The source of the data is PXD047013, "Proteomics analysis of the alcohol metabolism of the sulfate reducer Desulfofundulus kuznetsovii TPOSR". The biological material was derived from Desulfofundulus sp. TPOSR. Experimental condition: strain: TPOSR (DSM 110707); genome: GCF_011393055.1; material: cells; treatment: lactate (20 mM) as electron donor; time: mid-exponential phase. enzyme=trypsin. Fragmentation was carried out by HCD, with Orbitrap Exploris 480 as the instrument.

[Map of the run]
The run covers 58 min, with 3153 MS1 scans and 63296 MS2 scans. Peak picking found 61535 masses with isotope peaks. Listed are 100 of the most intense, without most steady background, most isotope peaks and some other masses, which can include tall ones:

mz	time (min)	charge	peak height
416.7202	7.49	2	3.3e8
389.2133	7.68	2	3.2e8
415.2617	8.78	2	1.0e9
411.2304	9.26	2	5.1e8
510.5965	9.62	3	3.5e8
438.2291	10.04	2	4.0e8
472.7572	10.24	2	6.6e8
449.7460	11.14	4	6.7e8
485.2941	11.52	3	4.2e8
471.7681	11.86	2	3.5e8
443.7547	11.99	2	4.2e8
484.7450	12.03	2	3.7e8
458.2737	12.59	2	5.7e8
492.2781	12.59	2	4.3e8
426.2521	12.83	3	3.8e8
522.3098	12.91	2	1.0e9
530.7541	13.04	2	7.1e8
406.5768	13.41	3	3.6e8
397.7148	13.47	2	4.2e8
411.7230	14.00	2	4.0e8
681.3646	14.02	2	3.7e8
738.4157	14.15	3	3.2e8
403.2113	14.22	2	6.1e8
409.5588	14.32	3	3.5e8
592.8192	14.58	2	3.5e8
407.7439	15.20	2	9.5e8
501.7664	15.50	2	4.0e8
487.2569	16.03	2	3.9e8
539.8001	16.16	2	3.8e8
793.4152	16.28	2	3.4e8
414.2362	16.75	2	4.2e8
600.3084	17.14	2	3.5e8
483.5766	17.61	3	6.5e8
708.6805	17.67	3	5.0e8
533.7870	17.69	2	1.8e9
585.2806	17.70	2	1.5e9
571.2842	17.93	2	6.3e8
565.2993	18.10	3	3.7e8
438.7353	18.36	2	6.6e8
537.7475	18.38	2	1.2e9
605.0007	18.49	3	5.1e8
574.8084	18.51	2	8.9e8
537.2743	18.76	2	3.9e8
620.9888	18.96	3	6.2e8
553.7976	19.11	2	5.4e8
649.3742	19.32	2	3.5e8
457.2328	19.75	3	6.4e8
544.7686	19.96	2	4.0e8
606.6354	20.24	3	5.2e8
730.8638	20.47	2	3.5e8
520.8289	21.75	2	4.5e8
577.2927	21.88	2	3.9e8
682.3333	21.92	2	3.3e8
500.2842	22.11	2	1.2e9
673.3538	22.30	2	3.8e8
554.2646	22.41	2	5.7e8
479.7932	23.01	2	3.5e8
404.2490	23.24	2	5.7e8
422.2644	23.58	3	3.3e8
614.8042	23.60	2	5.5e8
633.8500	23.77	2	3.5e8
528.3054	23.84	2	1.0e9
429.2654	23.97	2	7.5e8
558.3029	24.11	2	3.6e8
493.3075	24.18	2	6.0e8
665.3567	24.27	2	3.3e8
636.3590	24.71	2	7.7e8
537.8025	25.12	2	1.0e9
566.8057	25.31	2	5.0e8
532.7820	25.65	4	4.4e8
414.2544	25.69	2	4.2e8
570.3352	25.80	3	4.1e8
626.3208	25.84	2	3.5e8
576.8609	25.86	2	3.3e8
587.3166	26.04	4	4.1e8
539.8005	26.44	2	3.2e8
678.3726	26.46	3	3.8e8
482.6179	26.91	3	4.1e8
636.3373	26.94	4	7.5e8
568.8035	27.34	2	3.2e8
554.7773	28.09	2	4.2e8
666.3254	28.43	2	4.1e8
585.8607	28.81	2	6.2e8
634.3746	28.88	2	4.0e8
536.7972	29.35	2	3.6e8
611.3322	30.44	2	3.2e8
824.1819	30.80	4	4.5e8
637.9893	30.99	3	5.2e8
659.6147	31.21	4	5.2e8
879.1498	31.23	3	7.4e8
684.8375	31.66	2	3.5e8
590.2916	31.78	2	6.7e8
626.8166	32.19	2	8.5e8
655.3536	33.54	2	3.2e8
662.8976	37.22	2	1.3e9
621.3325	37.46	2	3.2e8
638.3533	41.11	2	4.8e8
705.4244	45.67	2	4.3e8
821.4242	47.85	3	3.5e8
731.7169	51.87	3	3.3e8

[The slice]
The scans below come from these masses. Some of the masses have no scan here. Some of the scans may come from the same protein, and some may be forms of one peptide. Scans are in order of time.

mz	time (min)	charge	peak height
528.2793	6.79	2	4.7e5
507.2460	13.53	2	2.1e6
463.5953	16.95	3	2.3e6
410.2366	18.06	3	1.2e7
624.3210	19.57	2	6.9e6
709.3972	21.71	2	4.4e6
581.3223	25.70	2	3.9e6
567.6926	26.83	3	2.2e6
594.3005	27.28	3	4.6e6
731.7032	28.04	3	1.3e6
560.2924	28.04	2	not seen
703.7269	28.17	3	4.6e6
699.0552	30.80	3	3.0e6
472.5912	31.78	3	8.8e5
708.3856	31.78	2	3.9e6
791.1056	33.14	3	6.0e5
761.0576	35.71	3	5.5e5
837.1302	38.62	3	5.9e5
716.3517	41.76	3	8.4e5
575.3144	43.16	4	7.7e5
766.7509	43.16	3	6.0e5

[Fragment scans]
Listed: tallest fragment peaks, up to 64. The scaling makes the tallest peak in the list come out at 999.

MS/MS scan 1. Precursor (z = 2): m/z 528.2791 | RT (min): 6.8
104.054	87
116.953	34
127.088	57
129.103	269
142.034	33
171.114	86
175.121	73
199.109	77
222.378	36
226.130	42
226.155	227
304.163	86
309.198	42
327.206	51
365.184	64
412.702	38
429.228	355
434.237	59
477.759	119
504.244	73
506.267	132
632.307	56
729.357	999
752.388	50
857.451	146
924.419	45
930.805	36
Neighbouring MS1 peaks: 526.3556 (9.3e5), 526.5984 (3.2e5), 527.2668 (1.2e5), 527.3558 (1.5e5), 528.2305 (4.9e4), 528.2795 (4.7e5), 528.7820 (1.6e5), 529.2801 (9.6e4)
Marked peaks: 171.114: a2; 175.121: y1; 199.109: b2; 226.155: int. PK; 304.163: y2; 309.198: b3-H2O; 327.206: b3; 365.184: y6^2+; 429.228: y7^2+; 477.759: y8^2+; 504.244: y4; 632.307: y5; 729.357: y6; 752.388: b7; 857.451: y7
Matches:
#1 TPKPQAEER 99%

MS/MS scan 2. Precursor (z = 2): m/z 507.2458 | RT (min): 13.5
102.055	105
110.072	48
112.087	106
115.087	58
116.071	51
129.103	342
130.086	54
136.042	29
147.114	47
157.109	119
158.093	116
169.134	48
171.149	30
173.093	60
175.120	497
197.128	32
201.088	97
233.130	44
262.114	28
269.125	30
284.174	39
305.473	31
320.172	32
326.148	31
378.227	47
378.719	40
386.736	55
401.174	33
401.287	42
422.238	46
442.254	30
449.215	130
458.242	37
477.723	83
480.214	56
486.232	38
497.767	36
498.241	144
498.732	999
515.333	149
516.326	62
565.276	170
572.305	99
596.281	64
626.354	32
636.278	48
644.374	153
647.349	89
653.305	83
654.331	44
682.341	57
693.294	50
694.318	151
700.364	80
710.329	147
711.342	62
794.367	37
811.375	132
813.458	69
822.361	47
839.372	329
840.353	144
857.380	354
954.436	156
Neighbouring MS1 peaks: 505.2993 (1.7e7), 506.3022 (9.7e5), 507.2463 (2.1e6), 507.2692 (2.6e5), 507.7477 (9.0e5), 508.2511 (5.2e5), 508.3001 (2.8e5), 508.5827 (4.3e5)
Marked peaks: 102.055: Imm-E; 112.087: Imm-R-NH3; 157.109: y1-H2O; 158.093: y1-NH3; 175.120: y1; 320.172: b2; 401.174: y4-NH3; 449.215: b3; 498.241: precursor-H2O^2+; 498.732: precursor-NH3^2+; 565.276: y5; 596.281: b4; 636.278: b5-NH3; 653.305: b5; 693.294: b6-NH3; 694.318: y6; 710.329: b6; 811.375: a7; 839.372: b7; 840.353: y7-NH3; 857.380: y7
Matches:
#1 RYEFGGER 99%

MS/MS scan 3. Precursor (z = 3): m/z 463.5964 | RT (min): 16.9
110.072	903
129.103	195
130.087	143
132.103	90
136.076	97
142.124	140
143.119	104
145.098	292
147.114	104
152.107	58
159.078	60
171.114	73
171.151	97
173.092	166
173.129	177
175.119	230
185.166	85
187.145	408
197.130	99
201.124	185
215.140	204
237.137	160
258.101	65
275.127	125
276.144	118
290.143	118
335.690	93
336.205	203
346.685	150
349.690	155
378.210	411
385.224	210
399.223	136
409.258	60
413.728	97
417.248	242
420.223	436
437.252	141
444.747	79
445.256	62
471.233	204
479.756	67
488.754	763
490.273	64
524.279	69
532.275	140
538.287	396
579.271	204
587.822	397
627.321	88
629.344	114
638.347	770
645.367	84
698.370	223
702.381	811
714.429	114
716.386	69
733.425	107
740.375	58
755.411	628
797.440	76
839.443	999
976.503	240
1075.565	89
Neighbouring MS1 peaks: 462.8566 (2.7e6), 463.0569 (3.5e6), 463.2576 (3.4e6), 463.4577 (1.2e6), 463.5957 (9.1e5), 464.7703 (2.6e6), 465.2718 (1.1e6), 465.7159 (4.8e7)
Marked peaks: 110.072: Imm-H; 143.119: int. GI-CO; 171.114: int. GI; 173.129: int. TV-CO; 175.119: y1; 187.145: a2; 197.130: b2-H2O; 201.124: int. TV; 215.140: b2; 237.137: int. VH; 275.127: int. HH; 336.205: int. VVH; 399.223: int. GIDL; 417.248: y3; 420.223: y7^2+; 437.252: int. TVVH; 488.754: y8^2+; 532.275: y4; 538.287: y9^2+; 587.822: y10^2+; 629.344: y11-H2O^2+; 638.347: y11^2+; 645.367: y5; 702.381: y6; 839.443: y7; 976.503: y8; 1075.565: y9
Matches:
#1 ITVVHHGIDLER 99%

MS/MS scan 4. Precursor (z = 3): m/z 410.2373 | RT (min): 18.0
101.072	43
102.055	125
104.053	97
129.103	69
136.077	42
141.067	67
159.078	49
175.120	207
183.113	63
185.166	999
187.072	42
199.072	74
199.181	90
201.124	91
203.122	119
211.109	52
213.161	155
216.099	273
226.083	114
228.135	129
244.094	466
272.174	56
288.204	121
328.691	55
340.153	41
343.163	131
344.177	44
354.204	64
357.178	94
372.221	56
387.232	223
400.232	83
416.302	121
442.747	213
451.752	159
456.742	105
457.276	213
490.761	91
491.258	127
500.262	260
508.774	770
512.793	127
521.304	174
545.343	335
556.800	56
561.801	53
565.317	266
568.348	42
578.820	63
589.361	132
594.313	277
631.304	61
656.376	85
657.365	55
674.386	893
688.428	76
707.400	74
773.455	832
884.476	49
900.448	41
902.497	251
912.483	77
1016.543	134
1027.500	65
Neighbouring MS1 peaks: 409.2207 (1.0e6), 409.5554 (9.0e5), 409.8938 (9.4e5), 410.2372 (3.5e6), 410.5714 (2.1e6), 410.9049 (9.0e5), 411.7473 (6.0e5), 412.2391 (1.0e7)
Marked peaks: 102.055: Imm-E; 175.120: y1; 185.166: a2; 213.161: b2; 216.099: int. NE-CO; 226.083: int. NE-H2O; 228.135: int. IN; 244.094: int. NE; 288.204: y2; 328.691: y5-H2O^2+; 343.163: int. NEV; 357.178: int. INE; 387.232: y6^2+; 416.302: y3; 442.747: y7-H2O^2+; 451.752: y7^2+; 500.262: y8-NH3^2+; 508.774: y8^2+; 545.343: y4; 556.800: y9-NH3^2+; 565.317: y9^2+; 656.376: y5-H2O; 657.365: y5-NH3; 674.386: y5; 773.455: y6; 902.497: y7; 1016.543: y8
Matches:
#1 VINEVEEKLR 99%

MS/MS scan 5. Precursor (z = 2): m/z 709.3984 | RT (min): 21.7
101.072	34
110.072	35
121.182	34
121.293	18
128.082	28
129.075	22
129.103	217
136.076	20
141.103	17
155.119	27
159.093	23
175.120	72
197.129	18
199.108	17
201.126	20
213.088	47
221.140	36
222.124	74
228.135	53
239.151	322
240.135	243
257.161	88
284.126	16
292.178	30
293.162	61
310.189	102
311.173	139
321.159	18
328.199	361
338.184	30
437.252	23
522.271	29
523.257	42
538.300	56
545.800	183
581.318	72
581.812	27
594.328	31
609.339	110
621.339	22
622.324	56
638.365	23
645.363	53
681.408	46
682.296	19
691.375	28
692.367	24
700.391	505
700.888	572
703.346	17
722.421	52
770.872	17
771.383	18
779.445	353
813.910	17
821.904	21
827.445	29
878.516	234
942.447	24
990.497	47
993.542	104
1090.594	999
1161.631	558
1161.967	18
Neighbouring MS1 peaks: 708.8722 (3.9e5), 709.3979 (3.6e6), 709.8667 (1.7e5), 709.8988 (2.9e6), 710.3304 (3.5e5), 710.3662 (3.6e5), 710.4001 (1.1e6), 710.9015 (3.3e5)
Marked peaks: 101.072: a1; 136.076: Imm-Y; 175.120: y1; 201.126: int. TV; 213.088: int. PD; 239.151: b2-H2O; 240.135: b2-NH3; 257.161: b2; 284.126: int. APD; 310.189: b3-H2O; 311.173: b3-NH3; 321.159: y2-NH3; 328.199: b3; 338.184: y2; 437.252: y3; 522.271: b5-H2O; 523.257: b5-NH3; 538.300: y4; 545.800: y10^2+; 581.318: y11^2+; 609.339: y5; 621.339: b6-H2O; 622.324: b6-NH3; 645.363: y12^2+; 700.391: precursor-H2O^2+; 700.888: precursor-NH3^2+; 722.421: y6; 779.445: y7; 878.516: y8; 993.542: y9; 1090.594: y10; 1161.631: y11
Matches:
#1 QKAPDVGLATVYR 99%

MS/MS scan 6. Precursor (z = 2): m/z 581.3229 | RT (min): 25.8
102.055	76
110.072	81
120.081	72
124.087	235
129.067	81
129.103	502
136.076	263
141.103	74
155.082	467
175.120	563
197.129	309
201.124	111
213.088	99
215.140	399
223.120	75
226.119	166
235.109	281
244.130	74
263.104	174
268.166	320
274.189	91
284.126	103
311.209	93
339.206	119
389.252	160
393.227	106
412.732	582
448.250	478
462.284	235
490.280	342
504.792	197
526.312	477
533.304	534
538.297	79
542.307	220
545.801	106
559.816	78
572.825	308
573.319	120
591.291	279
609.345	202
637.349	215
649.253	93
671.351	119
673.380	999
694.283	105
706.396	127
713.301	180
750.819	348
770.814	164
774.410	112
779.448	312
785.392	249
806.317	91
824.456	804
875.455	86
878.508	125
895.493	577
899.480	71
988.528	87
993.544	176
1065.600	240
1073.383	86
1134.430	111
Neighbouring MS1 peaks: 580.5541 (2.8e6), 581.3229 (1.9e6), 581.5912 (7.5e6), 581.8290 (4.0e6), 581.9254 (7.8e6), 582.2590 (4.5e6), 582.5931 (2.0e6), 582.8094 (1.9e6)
Compared with scan 5, this peptide measures about 256.15 Da lighter. Recurring here: scan 5's y1, y4, y5, y7, y8, y9 and y10^2+.
Marked peaks: 136.076: Imm-Y; 141.103: a2; 175.120: y1; 284.126: b3; 538.297: y4; 545.801: y10^2+; 609.345: y5; 779.448: y7; 824.456: b9; 878.508: y8; 993.544: y9
Matches:
#1 APDVGLATVYR 90%

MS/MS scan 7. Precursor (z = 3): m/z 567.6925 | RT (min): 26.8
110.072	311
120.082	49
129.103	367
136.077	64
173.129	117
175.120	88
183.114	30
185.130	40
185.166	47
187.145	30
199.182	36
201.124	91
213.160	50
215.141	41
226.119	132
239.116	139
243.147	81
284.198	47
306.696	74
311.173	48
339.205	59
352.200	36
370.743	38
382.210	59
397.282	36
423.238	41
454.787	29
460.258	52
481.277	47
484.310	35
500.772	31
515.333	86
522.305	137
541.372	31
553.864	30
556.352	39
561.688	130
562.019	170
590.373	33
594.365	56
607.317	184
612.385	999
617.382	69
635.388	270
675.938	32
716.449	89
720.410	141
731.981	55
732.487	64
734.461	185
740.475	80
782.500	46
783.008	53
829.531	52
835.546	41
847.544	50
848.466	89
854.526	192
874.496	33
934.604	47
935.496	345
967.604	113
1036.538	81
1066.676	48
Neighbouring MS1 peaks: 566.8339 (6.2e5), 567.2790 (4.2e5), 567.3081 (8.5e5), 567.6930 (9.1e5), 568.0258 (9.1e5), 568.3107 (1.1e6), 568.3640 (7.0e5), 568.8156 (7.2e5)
Marked peaks: 110.072: Imm-H; 175.120: y1; 185.130: int. LA; 185.166: int. VL-CO; 187.145: int. TL-CO; 213.160: int. VL; 215.141: int. TL; 239.116: b2; 243.147: int. NK; 284.198: int. LAV; 306.696: y6^2+; 352.200: b3; 370.743: y7^2+; 397.282: int. LAVL; 423.238: b4; 484.310: y9^2+; 515.333: y5; 522.305: b5; 561.688: precursor-H2O^3+; 562.019: precursor-NH3^3+; 612.385: y6; 617.382: b6-H2O; 635.388: b6; 716.449: b7-H2O; 731.981: y14^2+; 732.487: y14^2+ iso1; 734.461: b7; 740.475: y7; 782.500: y15^2+; 783.008: y15^2+ iso1; 829.531: b8-H2O; 847.544: b8; 854.526: y8; 967.604: y9; 1066.676: y10
Matches:
#1 HTLAVLVLNKPGVLAR 99%

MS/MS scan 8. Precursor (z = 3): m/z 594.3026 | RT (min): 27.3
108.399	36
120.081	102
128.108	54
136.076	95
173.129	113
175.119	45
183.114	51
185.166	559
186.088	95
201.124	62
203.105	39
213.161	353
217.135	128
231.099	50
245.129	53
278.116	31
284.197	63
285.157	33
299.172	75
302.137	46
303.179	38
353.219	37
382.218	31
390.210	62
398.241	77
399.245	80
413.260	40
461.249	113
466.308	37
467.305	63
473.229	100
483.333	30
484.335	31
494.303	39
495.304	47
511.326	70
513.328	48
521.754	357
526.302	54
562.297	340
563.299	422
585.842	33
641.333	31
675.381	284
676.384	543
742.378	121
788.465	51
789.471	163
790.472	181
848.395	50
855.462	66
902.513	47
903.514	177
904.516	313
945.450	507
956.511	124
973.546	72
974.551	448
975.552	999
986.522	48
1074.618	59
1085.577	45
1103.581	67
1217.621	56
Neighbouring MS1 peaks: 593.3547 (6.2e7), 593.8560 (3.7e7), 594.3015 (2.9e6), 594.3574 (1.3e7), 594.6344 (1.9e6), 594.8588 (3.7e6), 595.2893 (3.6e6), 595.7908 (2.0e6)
Marked peaks: 120.081: Imm-F; 136.076: Imm-Y; 173.129: a2; 183.114: b2-H2O; 201.124: b2; 526.302: y4; 641.333: y5; 742.378: y6; 855.462: y7; 956.511: y8; 1085.577: y9-H2O; 1103.581: y9; 1217.621: y10
Matches:
#1 VTEAYNFTITDHELK 90%

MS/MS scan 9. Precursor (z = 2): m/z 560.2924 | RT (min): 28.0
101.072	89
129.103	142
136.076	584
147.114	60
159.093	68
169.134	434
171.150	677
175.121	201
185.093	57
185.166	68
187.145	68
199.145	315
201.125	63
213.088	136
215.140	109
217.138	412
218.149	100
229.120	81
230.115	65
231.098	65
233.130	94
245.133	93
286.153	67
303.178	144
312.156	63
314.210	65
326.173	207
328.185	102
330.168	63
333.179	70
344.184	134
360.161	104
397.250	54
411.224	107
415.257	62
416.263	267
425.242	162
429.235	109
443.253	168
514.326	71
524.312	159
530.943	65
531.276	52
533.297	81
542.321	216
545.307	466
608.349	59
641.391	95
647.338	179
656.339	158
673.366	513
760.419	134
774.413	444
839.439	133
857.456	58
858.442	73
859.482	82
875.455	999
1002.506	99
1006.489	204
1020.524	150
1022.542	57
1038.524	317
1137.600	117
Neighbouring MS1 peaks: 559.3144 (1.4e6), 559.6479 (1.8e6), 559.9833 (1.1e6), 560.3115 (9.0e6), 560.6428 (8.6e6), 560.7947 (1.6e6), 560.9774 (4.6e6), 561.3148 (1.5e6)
Marked peaks: 129.103: y1-H2O; 147.114: y1; 201.125: y2-NH3; 217.138: a2; 218.149: y2; 245.133: b2; 333.179: y3; 360.161: b3; 429.235: y4-NH3; 533.297: y5; 647.338: y6; 760.419: y7; 875.455: y8; 1006.489: y9
Matches:
#1 LMDLNSLDAK 99%
Apparently also in the isolation window: VVETLVYTTQEIQR, charge 3, m/z 560.31; its peaks: 175.121: y1; 199.145: b2; 303.178: y2; 416.263: y3; 542.321: b5; 545.307: y4; 641.391: b6; 673.366: y5; 774.413: y6; 1038.524: y8; 1137.600: y9

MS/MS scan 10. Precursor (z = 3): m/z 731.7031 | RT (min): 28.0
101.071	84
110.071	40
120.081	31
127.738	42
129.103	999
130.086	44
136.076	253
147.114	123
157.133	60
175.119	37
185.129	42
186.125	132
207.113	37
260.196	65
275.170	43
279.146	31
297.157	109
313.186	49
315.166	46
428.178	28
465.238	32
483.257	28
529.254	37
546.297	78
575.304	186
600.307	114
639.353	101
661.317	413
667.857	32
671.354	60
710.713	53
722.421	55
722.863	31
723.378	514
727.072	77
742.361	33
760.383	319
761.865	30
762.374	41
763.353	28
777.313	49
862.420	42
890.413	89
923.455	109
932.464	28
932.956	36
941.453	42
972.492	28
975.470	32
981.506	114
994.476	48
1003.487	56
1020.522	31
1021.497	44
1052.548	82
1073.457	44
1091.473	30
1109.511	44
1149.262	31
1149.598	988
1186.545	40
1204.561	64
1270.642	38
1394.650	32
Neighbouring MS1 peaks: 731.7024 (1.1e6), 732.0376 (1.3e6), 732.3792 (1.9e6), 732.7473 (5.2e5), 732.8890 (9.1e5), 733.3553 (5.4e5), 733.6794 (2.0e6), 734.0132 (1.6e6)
Marked peaks: 101.071: Imm-Q; 129.103: y1-H2O; 130.086: y1-NH3; 136.076: Imm-Y; 147.114: y1; 157.133: a2; 185.129: b2; 275.170: y2; 313.186: b3; 529.254: y5-NH3; 546.297: y5; 600.307: b11^2+; 661.317: y6; 671.354: b6; 742.361: y7-H2O; 760.383: y7; 761.865: y14^2+; 923.455: y8; 994.476: y9; 1109.511: y10; 1204.561: y11-H2O; 1270.642: b12; 1394.650: y13
Matches:
#1 LAQQMVKDGLDAYVN(deam)GDVQK 98%

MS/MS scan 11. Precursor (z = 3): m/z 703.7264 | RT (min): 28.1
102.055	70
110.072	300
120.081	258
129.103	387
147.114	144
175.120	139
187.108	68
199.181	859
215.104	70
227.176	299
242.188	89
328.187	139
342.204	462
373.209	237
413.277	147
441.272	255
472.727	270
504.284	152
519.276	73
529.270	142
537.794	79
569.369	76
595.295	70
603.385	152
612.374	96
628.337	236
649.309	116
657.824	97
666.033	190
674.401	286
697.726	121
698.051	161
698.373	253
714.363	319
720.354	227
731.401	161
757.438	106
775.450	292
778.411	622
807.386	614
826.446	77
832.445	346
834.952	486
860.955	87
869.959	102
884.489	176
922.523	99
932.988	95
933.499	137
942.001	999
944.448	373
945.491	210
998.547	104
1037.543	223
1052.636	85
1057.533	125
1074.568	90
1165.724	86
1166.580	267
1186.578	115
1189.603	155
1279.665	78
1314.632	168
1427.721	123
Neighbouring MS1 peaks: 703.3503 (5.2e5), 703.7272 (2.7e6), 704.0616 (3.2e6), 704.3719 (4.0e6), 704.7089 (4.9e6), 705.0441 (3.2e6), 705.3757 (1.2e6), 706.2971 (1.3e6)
Marked peaks: none made
Matches: unassigned

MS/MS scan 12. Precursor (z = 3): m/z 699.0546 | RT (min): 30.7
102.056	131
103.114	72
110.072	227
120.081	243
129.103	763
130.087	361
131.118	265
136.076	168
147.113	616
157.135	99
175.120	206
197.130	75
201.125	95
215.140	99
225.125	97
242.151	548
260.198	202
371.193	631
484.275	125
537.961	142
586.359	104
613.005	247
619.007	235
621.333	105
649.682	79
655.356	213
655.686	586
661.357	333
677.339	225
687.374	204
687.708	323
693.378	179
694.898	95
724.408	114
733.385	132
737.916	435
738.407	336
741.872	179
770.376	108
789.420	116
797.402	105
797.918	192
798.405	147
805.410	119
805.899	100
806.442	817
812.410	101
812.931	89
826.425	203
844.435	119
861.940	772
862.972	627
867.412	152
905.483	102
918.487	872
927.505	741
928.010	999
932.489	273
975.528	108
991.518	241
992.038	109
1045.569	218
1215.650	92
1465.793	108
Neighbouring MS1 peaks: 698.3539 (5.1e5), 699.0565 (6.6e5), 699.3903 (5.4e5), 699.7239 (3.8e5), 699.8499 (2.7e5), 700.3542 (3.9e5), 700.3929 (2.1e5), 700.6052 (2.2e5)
Marked peaks: none made
Matches: no reliable match

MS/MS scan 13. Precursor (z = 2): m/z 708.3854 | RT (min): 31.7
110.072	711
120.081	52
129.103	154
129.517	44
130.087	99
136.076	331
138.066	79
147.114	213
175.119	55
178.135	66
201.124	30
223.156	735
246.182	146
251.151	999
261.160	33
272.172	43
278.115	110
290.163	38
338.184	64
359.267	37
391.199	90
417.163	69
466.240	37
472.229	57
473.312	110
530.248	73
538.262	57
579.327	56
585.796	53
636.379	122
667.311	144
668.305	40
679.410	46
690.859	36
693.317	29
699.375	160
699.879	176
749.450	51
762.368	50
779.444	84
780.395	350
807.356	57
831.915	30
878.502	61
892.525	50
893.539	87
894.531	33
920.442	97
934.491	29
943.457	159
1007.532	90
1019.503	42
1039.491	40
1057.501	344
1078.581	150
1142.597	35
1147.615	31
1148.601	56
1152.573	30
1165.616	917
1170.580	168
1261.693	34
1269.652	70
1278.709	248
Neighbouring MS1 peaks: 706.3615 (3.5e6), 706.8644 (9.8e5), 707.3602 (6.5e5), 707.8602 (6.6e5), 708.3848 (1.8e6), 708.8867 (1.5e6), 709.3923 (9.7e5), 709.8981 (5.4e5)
Marked peaks: 110.072: Imm-H; 129.103: y1-H2O; 130.087: y1-NH3; 136.076: Imm-Y; 147.114: y1; 201.124: int. LS; 223.156: a2; 246.182: y2; 251.151: b2; 278.115: int. YN; 338.184: b3; 359.267: y3; 391.199: int. IYN; 417.163: int. SAEE; 472.229: b8^2+; 473.312: y4; 538.262: b5; 585.796: b10^2+; 636.379: y5; 667.311: b6; 699.375: precursor-H2O^2+; 699.879: precursor-H2O^2+ iso1; 780.395: b7; 878.502: y7; 943.457: b8; 1039.491: b9-H2O; 1057.501: b9; 1078.581: y9; 1142.597: a10; 1147.615: y10-H2O; 1152.573: b10-H2O; 1165.616: y10; 1170.580: b10; 1269.652: b11; 1278.709: y11
Matches:
#1 HLSAEEIYNLVK 99%

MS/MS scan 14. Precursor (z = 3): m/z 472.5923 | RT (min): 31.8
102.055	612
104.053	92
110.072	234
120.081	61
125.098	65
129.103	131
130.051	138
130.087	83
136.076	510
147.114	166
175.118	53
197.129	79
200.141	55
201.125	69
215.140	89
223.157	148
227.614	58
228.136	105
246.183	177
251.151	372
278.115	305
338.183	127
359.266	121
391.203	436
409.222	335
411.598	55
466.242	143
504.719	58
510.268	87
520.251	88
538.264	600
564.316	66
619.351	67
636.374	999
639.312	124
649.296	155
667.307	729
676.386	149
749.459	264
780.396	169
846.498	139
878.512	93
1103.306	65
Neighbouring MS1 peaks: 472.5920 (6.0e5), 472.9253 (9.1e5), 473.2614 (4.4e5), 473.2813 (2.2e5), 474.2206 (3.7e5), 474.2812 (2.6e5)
Same neutral mass as scan 13, in a different charge state and at about the same time. The peaks in common include scan 13's b5, b6, b7, y1, y2, y3, y5 and y7.
Marked peaks: 102.055: Imm-E; 110.072: Imm-H; 129.103: y1-H2O; 130.087: y1-NH3; 136.076: Imm-Y; 147.114: y1; 200.141: int. NL-CO; 201.125: int. LS; 223.157: a2; 228.136: int. NL; 246.183: y2; 251.151: b2; 278.115: int. YN; 338.183: b3; 359.266: y3; 409.222: b4; 510.268: a5; 520.251: b5-H2O; 538.264: b5; 619.351: y5-NH3; 636.374: y5; 639.312: a6; 649.296: b6-H2O; 667.307: b6; 749.459: y6; 780.396: b7; 878.512: y7
Matches:
#1 HLSAEEIYNLVK 99%

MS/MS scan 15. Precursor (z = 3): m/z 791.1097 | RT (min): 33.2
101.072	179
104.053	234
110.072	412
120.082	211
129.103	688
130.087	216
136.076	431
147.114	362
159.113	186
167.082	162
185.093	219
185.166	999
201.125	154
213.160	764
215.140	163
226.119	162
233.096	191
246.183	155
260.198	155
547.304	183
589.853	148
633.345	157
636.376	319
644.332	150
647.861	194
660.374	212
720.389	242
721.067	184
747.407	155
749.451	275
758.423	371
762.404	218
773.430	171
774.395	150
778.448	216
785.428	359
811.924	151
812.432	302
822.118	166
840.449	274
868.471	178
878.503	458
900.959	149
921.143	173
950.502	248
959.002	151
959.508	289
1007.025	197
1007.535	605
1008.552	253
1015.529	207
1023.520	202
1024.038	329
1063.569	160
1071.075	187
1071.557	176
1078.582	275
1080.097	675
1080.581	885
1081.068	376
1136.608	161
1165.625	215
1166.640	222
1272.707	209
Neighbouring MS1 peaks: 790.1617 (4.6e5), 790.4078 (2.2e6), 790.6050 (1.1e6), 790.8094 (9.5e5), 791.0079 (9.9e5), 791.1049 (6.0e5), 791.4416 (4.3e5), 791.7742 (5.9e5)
Marked peaks: 110.072: Imm-H; 129.103: y1-H2O; 130.087: y1-NH3; 136.076: Imm-Y; 147.114: y1; 185.166: a2; 201.125: int. LS; 213.160: b2; 246.183: y2; 547.304: b9^2+; 636.376: y5; 720.389: y18^3+; 747.407: b13^2+; 749.451: y6; 785.428: precursor-NH3^3+; 811.924: b14^2+; 868.471: b15^2+; 878.503: y7; 950.502: y16-NH3^2+; 959.002: y16^2+; 959.508: y16^2+ iso1; 1007.025: b17^2+; 1007.535: y8; 1023.520: y17^2+; 1063.569: b18^2+; 1071.075: y18-H2O^2+; 1071.557: y18-NH3^2+; 1078.582: y9; 1136.608: y19^2+; 1165.625: y10
Matches:
#1 VLLENKDKH(ox)LSAEEIYNLVK 35%

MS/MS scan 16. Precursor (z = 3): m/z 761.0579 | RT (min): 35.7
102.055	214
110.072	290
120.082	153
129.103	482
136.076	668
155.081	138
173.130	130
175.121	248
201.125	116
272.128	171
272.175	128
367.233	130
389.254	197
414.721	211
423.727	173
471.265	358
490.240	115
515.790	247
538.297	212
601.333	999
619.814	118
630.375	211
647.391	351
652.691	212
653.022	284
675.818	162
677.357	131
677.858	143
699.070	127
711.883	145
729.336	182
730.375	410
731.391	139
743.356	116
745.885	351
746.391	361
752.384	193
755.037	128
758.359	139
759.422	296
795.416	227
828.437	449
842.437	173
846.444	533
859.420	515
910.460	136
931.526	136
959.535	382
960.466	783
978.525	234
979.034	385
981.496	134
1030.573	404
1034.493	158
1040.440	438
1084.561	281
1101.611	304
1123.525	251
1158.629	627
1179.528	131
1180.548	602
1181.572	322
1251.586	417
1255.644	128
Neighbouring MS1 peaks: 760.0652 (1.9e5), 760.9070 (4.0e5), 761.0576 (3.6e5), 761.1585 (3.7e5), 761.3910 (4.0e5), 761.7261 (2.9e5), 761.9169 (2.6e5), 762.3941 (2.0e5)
Marked peaks: 102.055: Imm-E; 120.082: Imm-F; 136.076: Imm-Y; 173.130: int. SI-CO; 175.121: y1; 201.125: int. SI; 389.254: y3; 414.721: b7-H2O^2+; 423.727: b7^2+; 471.265: b8-H2O^2+; 515.790: b9^2+; 601.333: y5; 630.375: b5; 711.883: b13^2+; 730.375: y6; 759.422: b6; 828.437: b7-H2O; 846.444: b7; 859.420: y7; 959.535: b8; 960.466: y8; 1030.573: b9; 1101.611: b10; 1123.525: y9; 1158.629: b11; 1180.548: y10; 1251.586: y11
Matches:
#1 RVFNIESIAAGYTEEPDITR 99%

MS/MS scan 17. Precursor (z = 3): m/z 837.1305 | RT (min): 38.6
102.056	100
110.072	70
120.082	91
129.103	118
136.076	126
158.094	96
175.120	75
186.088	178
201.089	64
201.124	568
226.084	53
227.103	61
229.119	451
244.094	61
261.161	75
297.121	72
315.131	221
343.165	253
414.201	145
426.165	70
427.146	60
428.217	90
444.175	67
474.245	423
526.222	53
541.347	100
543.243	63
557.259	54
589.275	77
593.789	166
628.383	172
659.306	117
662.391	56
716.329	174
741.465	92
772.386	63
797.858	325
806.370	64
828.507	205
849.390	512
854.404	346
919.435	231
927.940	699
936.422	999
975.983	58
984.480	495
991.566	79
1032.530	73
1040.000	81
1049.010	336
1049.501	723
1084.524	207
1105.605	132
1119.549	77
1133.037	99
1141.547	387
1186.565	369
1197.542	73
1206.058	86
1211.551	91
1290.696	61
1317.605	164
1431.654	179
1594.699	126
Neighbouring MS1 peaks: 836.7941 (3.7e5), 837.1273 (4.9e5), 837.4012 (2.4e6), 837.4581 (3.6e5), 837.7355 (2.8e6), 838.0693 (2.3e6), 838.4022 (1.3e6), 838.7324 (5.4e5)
Marked peaks: none made
Matches: no confident match
Several fragments fit a peptide of similar m/z: VENAELFLYNMHISPYDQGNR, charge 3, m/z 837.40; its peaks: 175.120: y1; 229.119: b2; 414.201: b4; 474.245: y4; 543.243: b5; 849.390: y7; 936.422: y8; 1049.501: y9; 1186.565: y10; 1317.605: y11; 1594.699: y13

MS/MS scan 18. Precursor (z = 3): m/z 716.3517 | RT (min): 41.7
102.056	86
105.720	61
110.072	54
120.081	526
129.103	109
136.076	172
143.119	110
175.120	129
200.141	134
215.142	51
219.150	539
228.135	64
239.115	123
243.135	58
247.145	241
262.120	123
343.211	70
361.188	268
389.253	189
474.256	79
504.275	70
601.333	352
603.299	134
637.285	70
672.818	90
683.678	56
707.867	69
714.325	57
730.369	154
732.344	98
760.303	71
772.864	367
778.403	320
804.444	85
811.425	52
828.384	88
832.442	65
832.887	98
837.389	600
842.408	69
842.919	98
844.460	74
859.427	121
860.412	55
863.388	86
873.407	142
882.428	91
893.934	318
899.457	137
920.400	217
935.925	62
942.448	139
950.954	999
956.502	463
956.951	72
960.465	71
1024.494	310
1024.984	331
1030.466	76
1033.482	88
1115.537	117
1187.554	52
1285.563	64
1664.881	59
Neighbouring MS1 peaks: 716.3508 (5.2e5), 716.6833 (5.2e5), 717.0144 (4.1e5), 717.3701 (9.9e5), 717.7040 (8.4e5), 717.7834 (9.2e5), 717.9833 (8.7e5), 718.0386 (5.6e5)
Marked peaks: none made
Matches: no peptide assigned

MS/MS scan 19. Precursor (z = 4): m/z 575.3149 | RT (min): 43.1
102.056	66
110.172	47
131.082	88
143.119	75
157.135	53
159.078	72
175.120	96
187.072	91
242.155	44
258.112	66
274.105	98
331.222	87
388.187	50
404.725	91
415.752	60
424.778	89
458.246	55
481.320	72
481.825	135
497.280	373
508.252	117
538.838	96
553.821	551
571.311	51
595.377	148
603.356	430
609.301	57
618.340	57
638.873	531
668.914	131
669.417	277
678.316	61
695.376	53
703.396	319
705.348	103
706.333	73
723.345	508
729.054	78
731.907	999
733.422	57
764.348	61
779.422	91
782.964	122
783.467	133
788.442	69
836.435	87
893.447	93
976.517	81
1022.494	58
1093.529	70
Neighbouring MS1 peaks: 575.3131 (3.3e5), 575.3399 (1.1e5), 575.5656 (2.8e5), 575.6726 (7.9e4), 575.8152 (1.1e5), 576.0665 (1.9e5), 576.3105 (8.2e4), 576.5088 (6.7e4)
Marked peaks: 102.056: Imm-E; 131.082: int. TG-CO; 157.135: a2; 159.078: int. TG; 175.120: y1; 187.072: int. AD; 331.222: y2; 415.752: y7^2+; 497.280: y8^2+; 508.252: b5; 553.821: y9^2+; 603.356: y10^2+; 609.301: b6; 618.340: y5; 638.873: y11^2+; 703.396: y12^2+; 723.345: b7; 729.054: y20^3+; 731.907: y13^2+; 788.442: y14^2+; 836.435: b8; 893.447: b9; 976.517: y8-NH3; 1022.494: b10; 1093.529: b11
Matches:
#1 IADHATNIGEAVIYLVTGERR 99%

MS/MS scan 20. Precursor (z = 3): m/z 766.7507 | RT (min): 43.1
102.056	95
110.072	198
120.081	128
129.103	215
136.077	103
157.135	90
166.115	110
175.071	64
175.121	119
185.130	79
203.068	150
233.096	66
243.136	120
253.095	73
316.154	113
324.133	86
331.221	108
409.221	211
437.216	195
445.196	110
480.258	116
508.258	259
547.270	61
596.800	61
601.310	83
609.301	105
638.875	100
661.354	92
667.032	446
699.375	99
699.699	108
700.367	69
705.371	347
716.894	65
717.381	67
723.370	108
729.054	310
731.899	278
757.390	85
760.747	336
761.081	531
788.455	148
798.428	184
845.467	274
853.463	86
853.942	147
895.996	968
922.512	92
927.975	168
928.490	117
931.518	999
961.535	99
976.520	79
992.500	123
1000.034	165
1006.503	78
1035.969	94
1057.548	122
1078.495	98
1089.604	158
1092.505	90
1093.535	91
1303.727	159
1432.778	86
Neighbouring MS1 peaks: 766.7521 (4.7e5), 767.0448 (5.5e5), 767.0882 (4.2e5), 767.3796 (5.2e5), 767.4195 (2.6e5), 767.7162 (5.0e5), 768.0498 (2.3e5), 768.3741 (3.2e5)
Same neutral mass as scan 19, at another charge and at about the same time. Shared peaks include scan 19's b6, b11, y1, y2, y11^2+, y13^2+, y14^2+ and y20^3+.
Marked peaks: 102.056: Imm-E; 110.072: Imm-H; 136.077: Imm-Y; 157.135: a2; 166.115: y2^2+; 175.121: y1; 185.130: b2; 253.095: int. DH; 324.133: int. ADH; 331.221: y2; 409.221: a4; 437.216: b4; 480.258: a5; 508.258: b5; 547.270: b11^2+; 596.800: b12^2+; 601.310: y5-NH3; 609.301: b6; 638.875: y11^2+; 667.032: y18^3+; 700.367: y6-NH3; 705.371: y19^3+; 729.054: y20^3+; 731.899: y13^2+; 760.747: precursor-H2O^3+; 761.081: precursor-NH3^3+; 788.455: y14^2+; 845.467: y15^2+; 895.996: y16^2+; 922.512: y17-H2O^2+; 931.518: y17^2+; 976.520: y8-NH3; 1000.034: y18^2+; 1057.548: y19^2+; 1089.604: y9-NH3; 1093.535: b11
Matches:
#1 IADHATNIGEAVIYLVTGERR 99%
Apparently also in the isolation window: SDLEMQYETLQEELMALKK, charge 3, m/z 767.04; its peaks: 203.068: b2; 316.154: b3; 445.196: b4; 1303.727: y11; 1432.778: y12

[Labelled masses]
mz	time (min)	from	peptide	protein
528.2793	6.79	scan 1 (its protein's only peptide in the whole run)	TPKPQAEER	Probable membrane transporter protein (A0A6N7IRF7) (rests on one peptide)
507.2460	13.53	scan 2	RYEFGGER	Fur family transcriptional regulator, ferric uptake regulator (A0A1M6CBN9)
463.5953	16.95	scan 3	ITVVHHGIDLER	Glycosyltransferase involved in cell wall bisynthesis (A0A1M6KH69)
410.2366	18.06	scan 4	VINEVEEKLR	Fur family transcriptional regulator, ferric uptake regulator (A0A1M6CBN9)
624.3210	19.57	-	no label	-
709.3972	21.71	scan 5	QKAPDVGLATVYR	Fur family transcriptional regulator, ferric uptake regulator (A0A1M6CBN9)
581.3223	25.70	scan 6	APDVGLATVYR	Fur family transcriptional regulator, ferric uptake regulator (A0A1M6CBN9)
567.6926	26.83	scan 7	HTLAVLVLNKPGVLAR	Acetolactate synthase small subunit (A0A1M6JL77)
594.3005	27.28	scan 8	VTEAYNFTITDHELK	Fur family transcriptional regulator, ferric uptake regulator (A0A1M6CBN9)
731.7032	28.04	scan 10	LAQQMVKDGLDAYVN(deam)GDVQK	Phosphate-specific transport system accessory protein PhoU (A0A1M6CFH1)
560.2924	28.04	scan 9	LMDLNSLDAK	Glycosyltransferase involved in cell wall bisynthesis (A0A1M6KH69)
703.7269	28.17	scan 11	no label	-
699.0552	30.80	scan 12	no label	-
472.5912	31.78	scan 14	HLSAEEIYNLVK	Fur family transcriptional regulator, ferric uptake regulator (A0A1M6CBN9)
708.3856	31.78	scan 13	HLSAEEIYNLVK	Fur family transcriptional regulator, ferric uptake regulator (A0A1M6CBN9)
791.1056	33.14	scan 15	VLLENKDKH(ox)LSAEEIYNLVK (only a guess)	Fur family transcriptional regulator, ferric uptake regulator (A0A1M6CBN9), if the peptide is right
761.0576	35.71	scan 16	RVFNIESIAAGYTEEPDITR	Acetolactate synthase small subunit (A0A1M6JL77)
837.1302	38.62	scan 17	no label	-
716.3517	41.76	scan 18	no label	-
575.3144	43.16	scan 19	IADHATNIGEAVIYLVTGERR	Phosphate-specific transport system accessory protein PhoU (A0A1M6CFH1)
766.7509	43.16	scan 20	IADHATNIGEAVIYLVTGERR	Phosphate-specific transport system accessory protein PhoU (A0A1M6CFH1)

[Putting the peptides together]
- Scans 2, 4, 5, 6, 8, 13 and 14: 6 peptides of Fur family transcriptional regulator, ferric uptake regulator (SAMN02745219_00622, A0A1M6CBN9, Desulfofundulus thermosubterraneus). These scans cover residues 4-13, 37-61, 83-90 and 122-136 of its 149 residues. Scan 15 may belong here too.
- Scans 3 and 9: 2 peptides of Glycosyltransferase involved in cell wall bisynthesis (SAMN02745219_02886, A0A1M6KH69, Desulfofundulus thermosubterraneus). These scans cover residues 61-70 and 169-180 of its 401 residues.
- Scans 7 and 16: 2 peptides of Acetolactate synthase small subunit (SAMN02745219_02641, A0A1M6JL77, Desulfofundulus thermosubterraneus). These scans cover residues 3-18 and 26-45 of its 167 residues.
- Scans 10, 19 and 20: 2 peptides of Phosphate-specific transport system accessory protein PhoU (SAMN02745219_00663, A0A1M6CFH1, Desulfofundulus thermosubterraneus). These scans cover residues 128-147 and 196-216 of its 219 residues.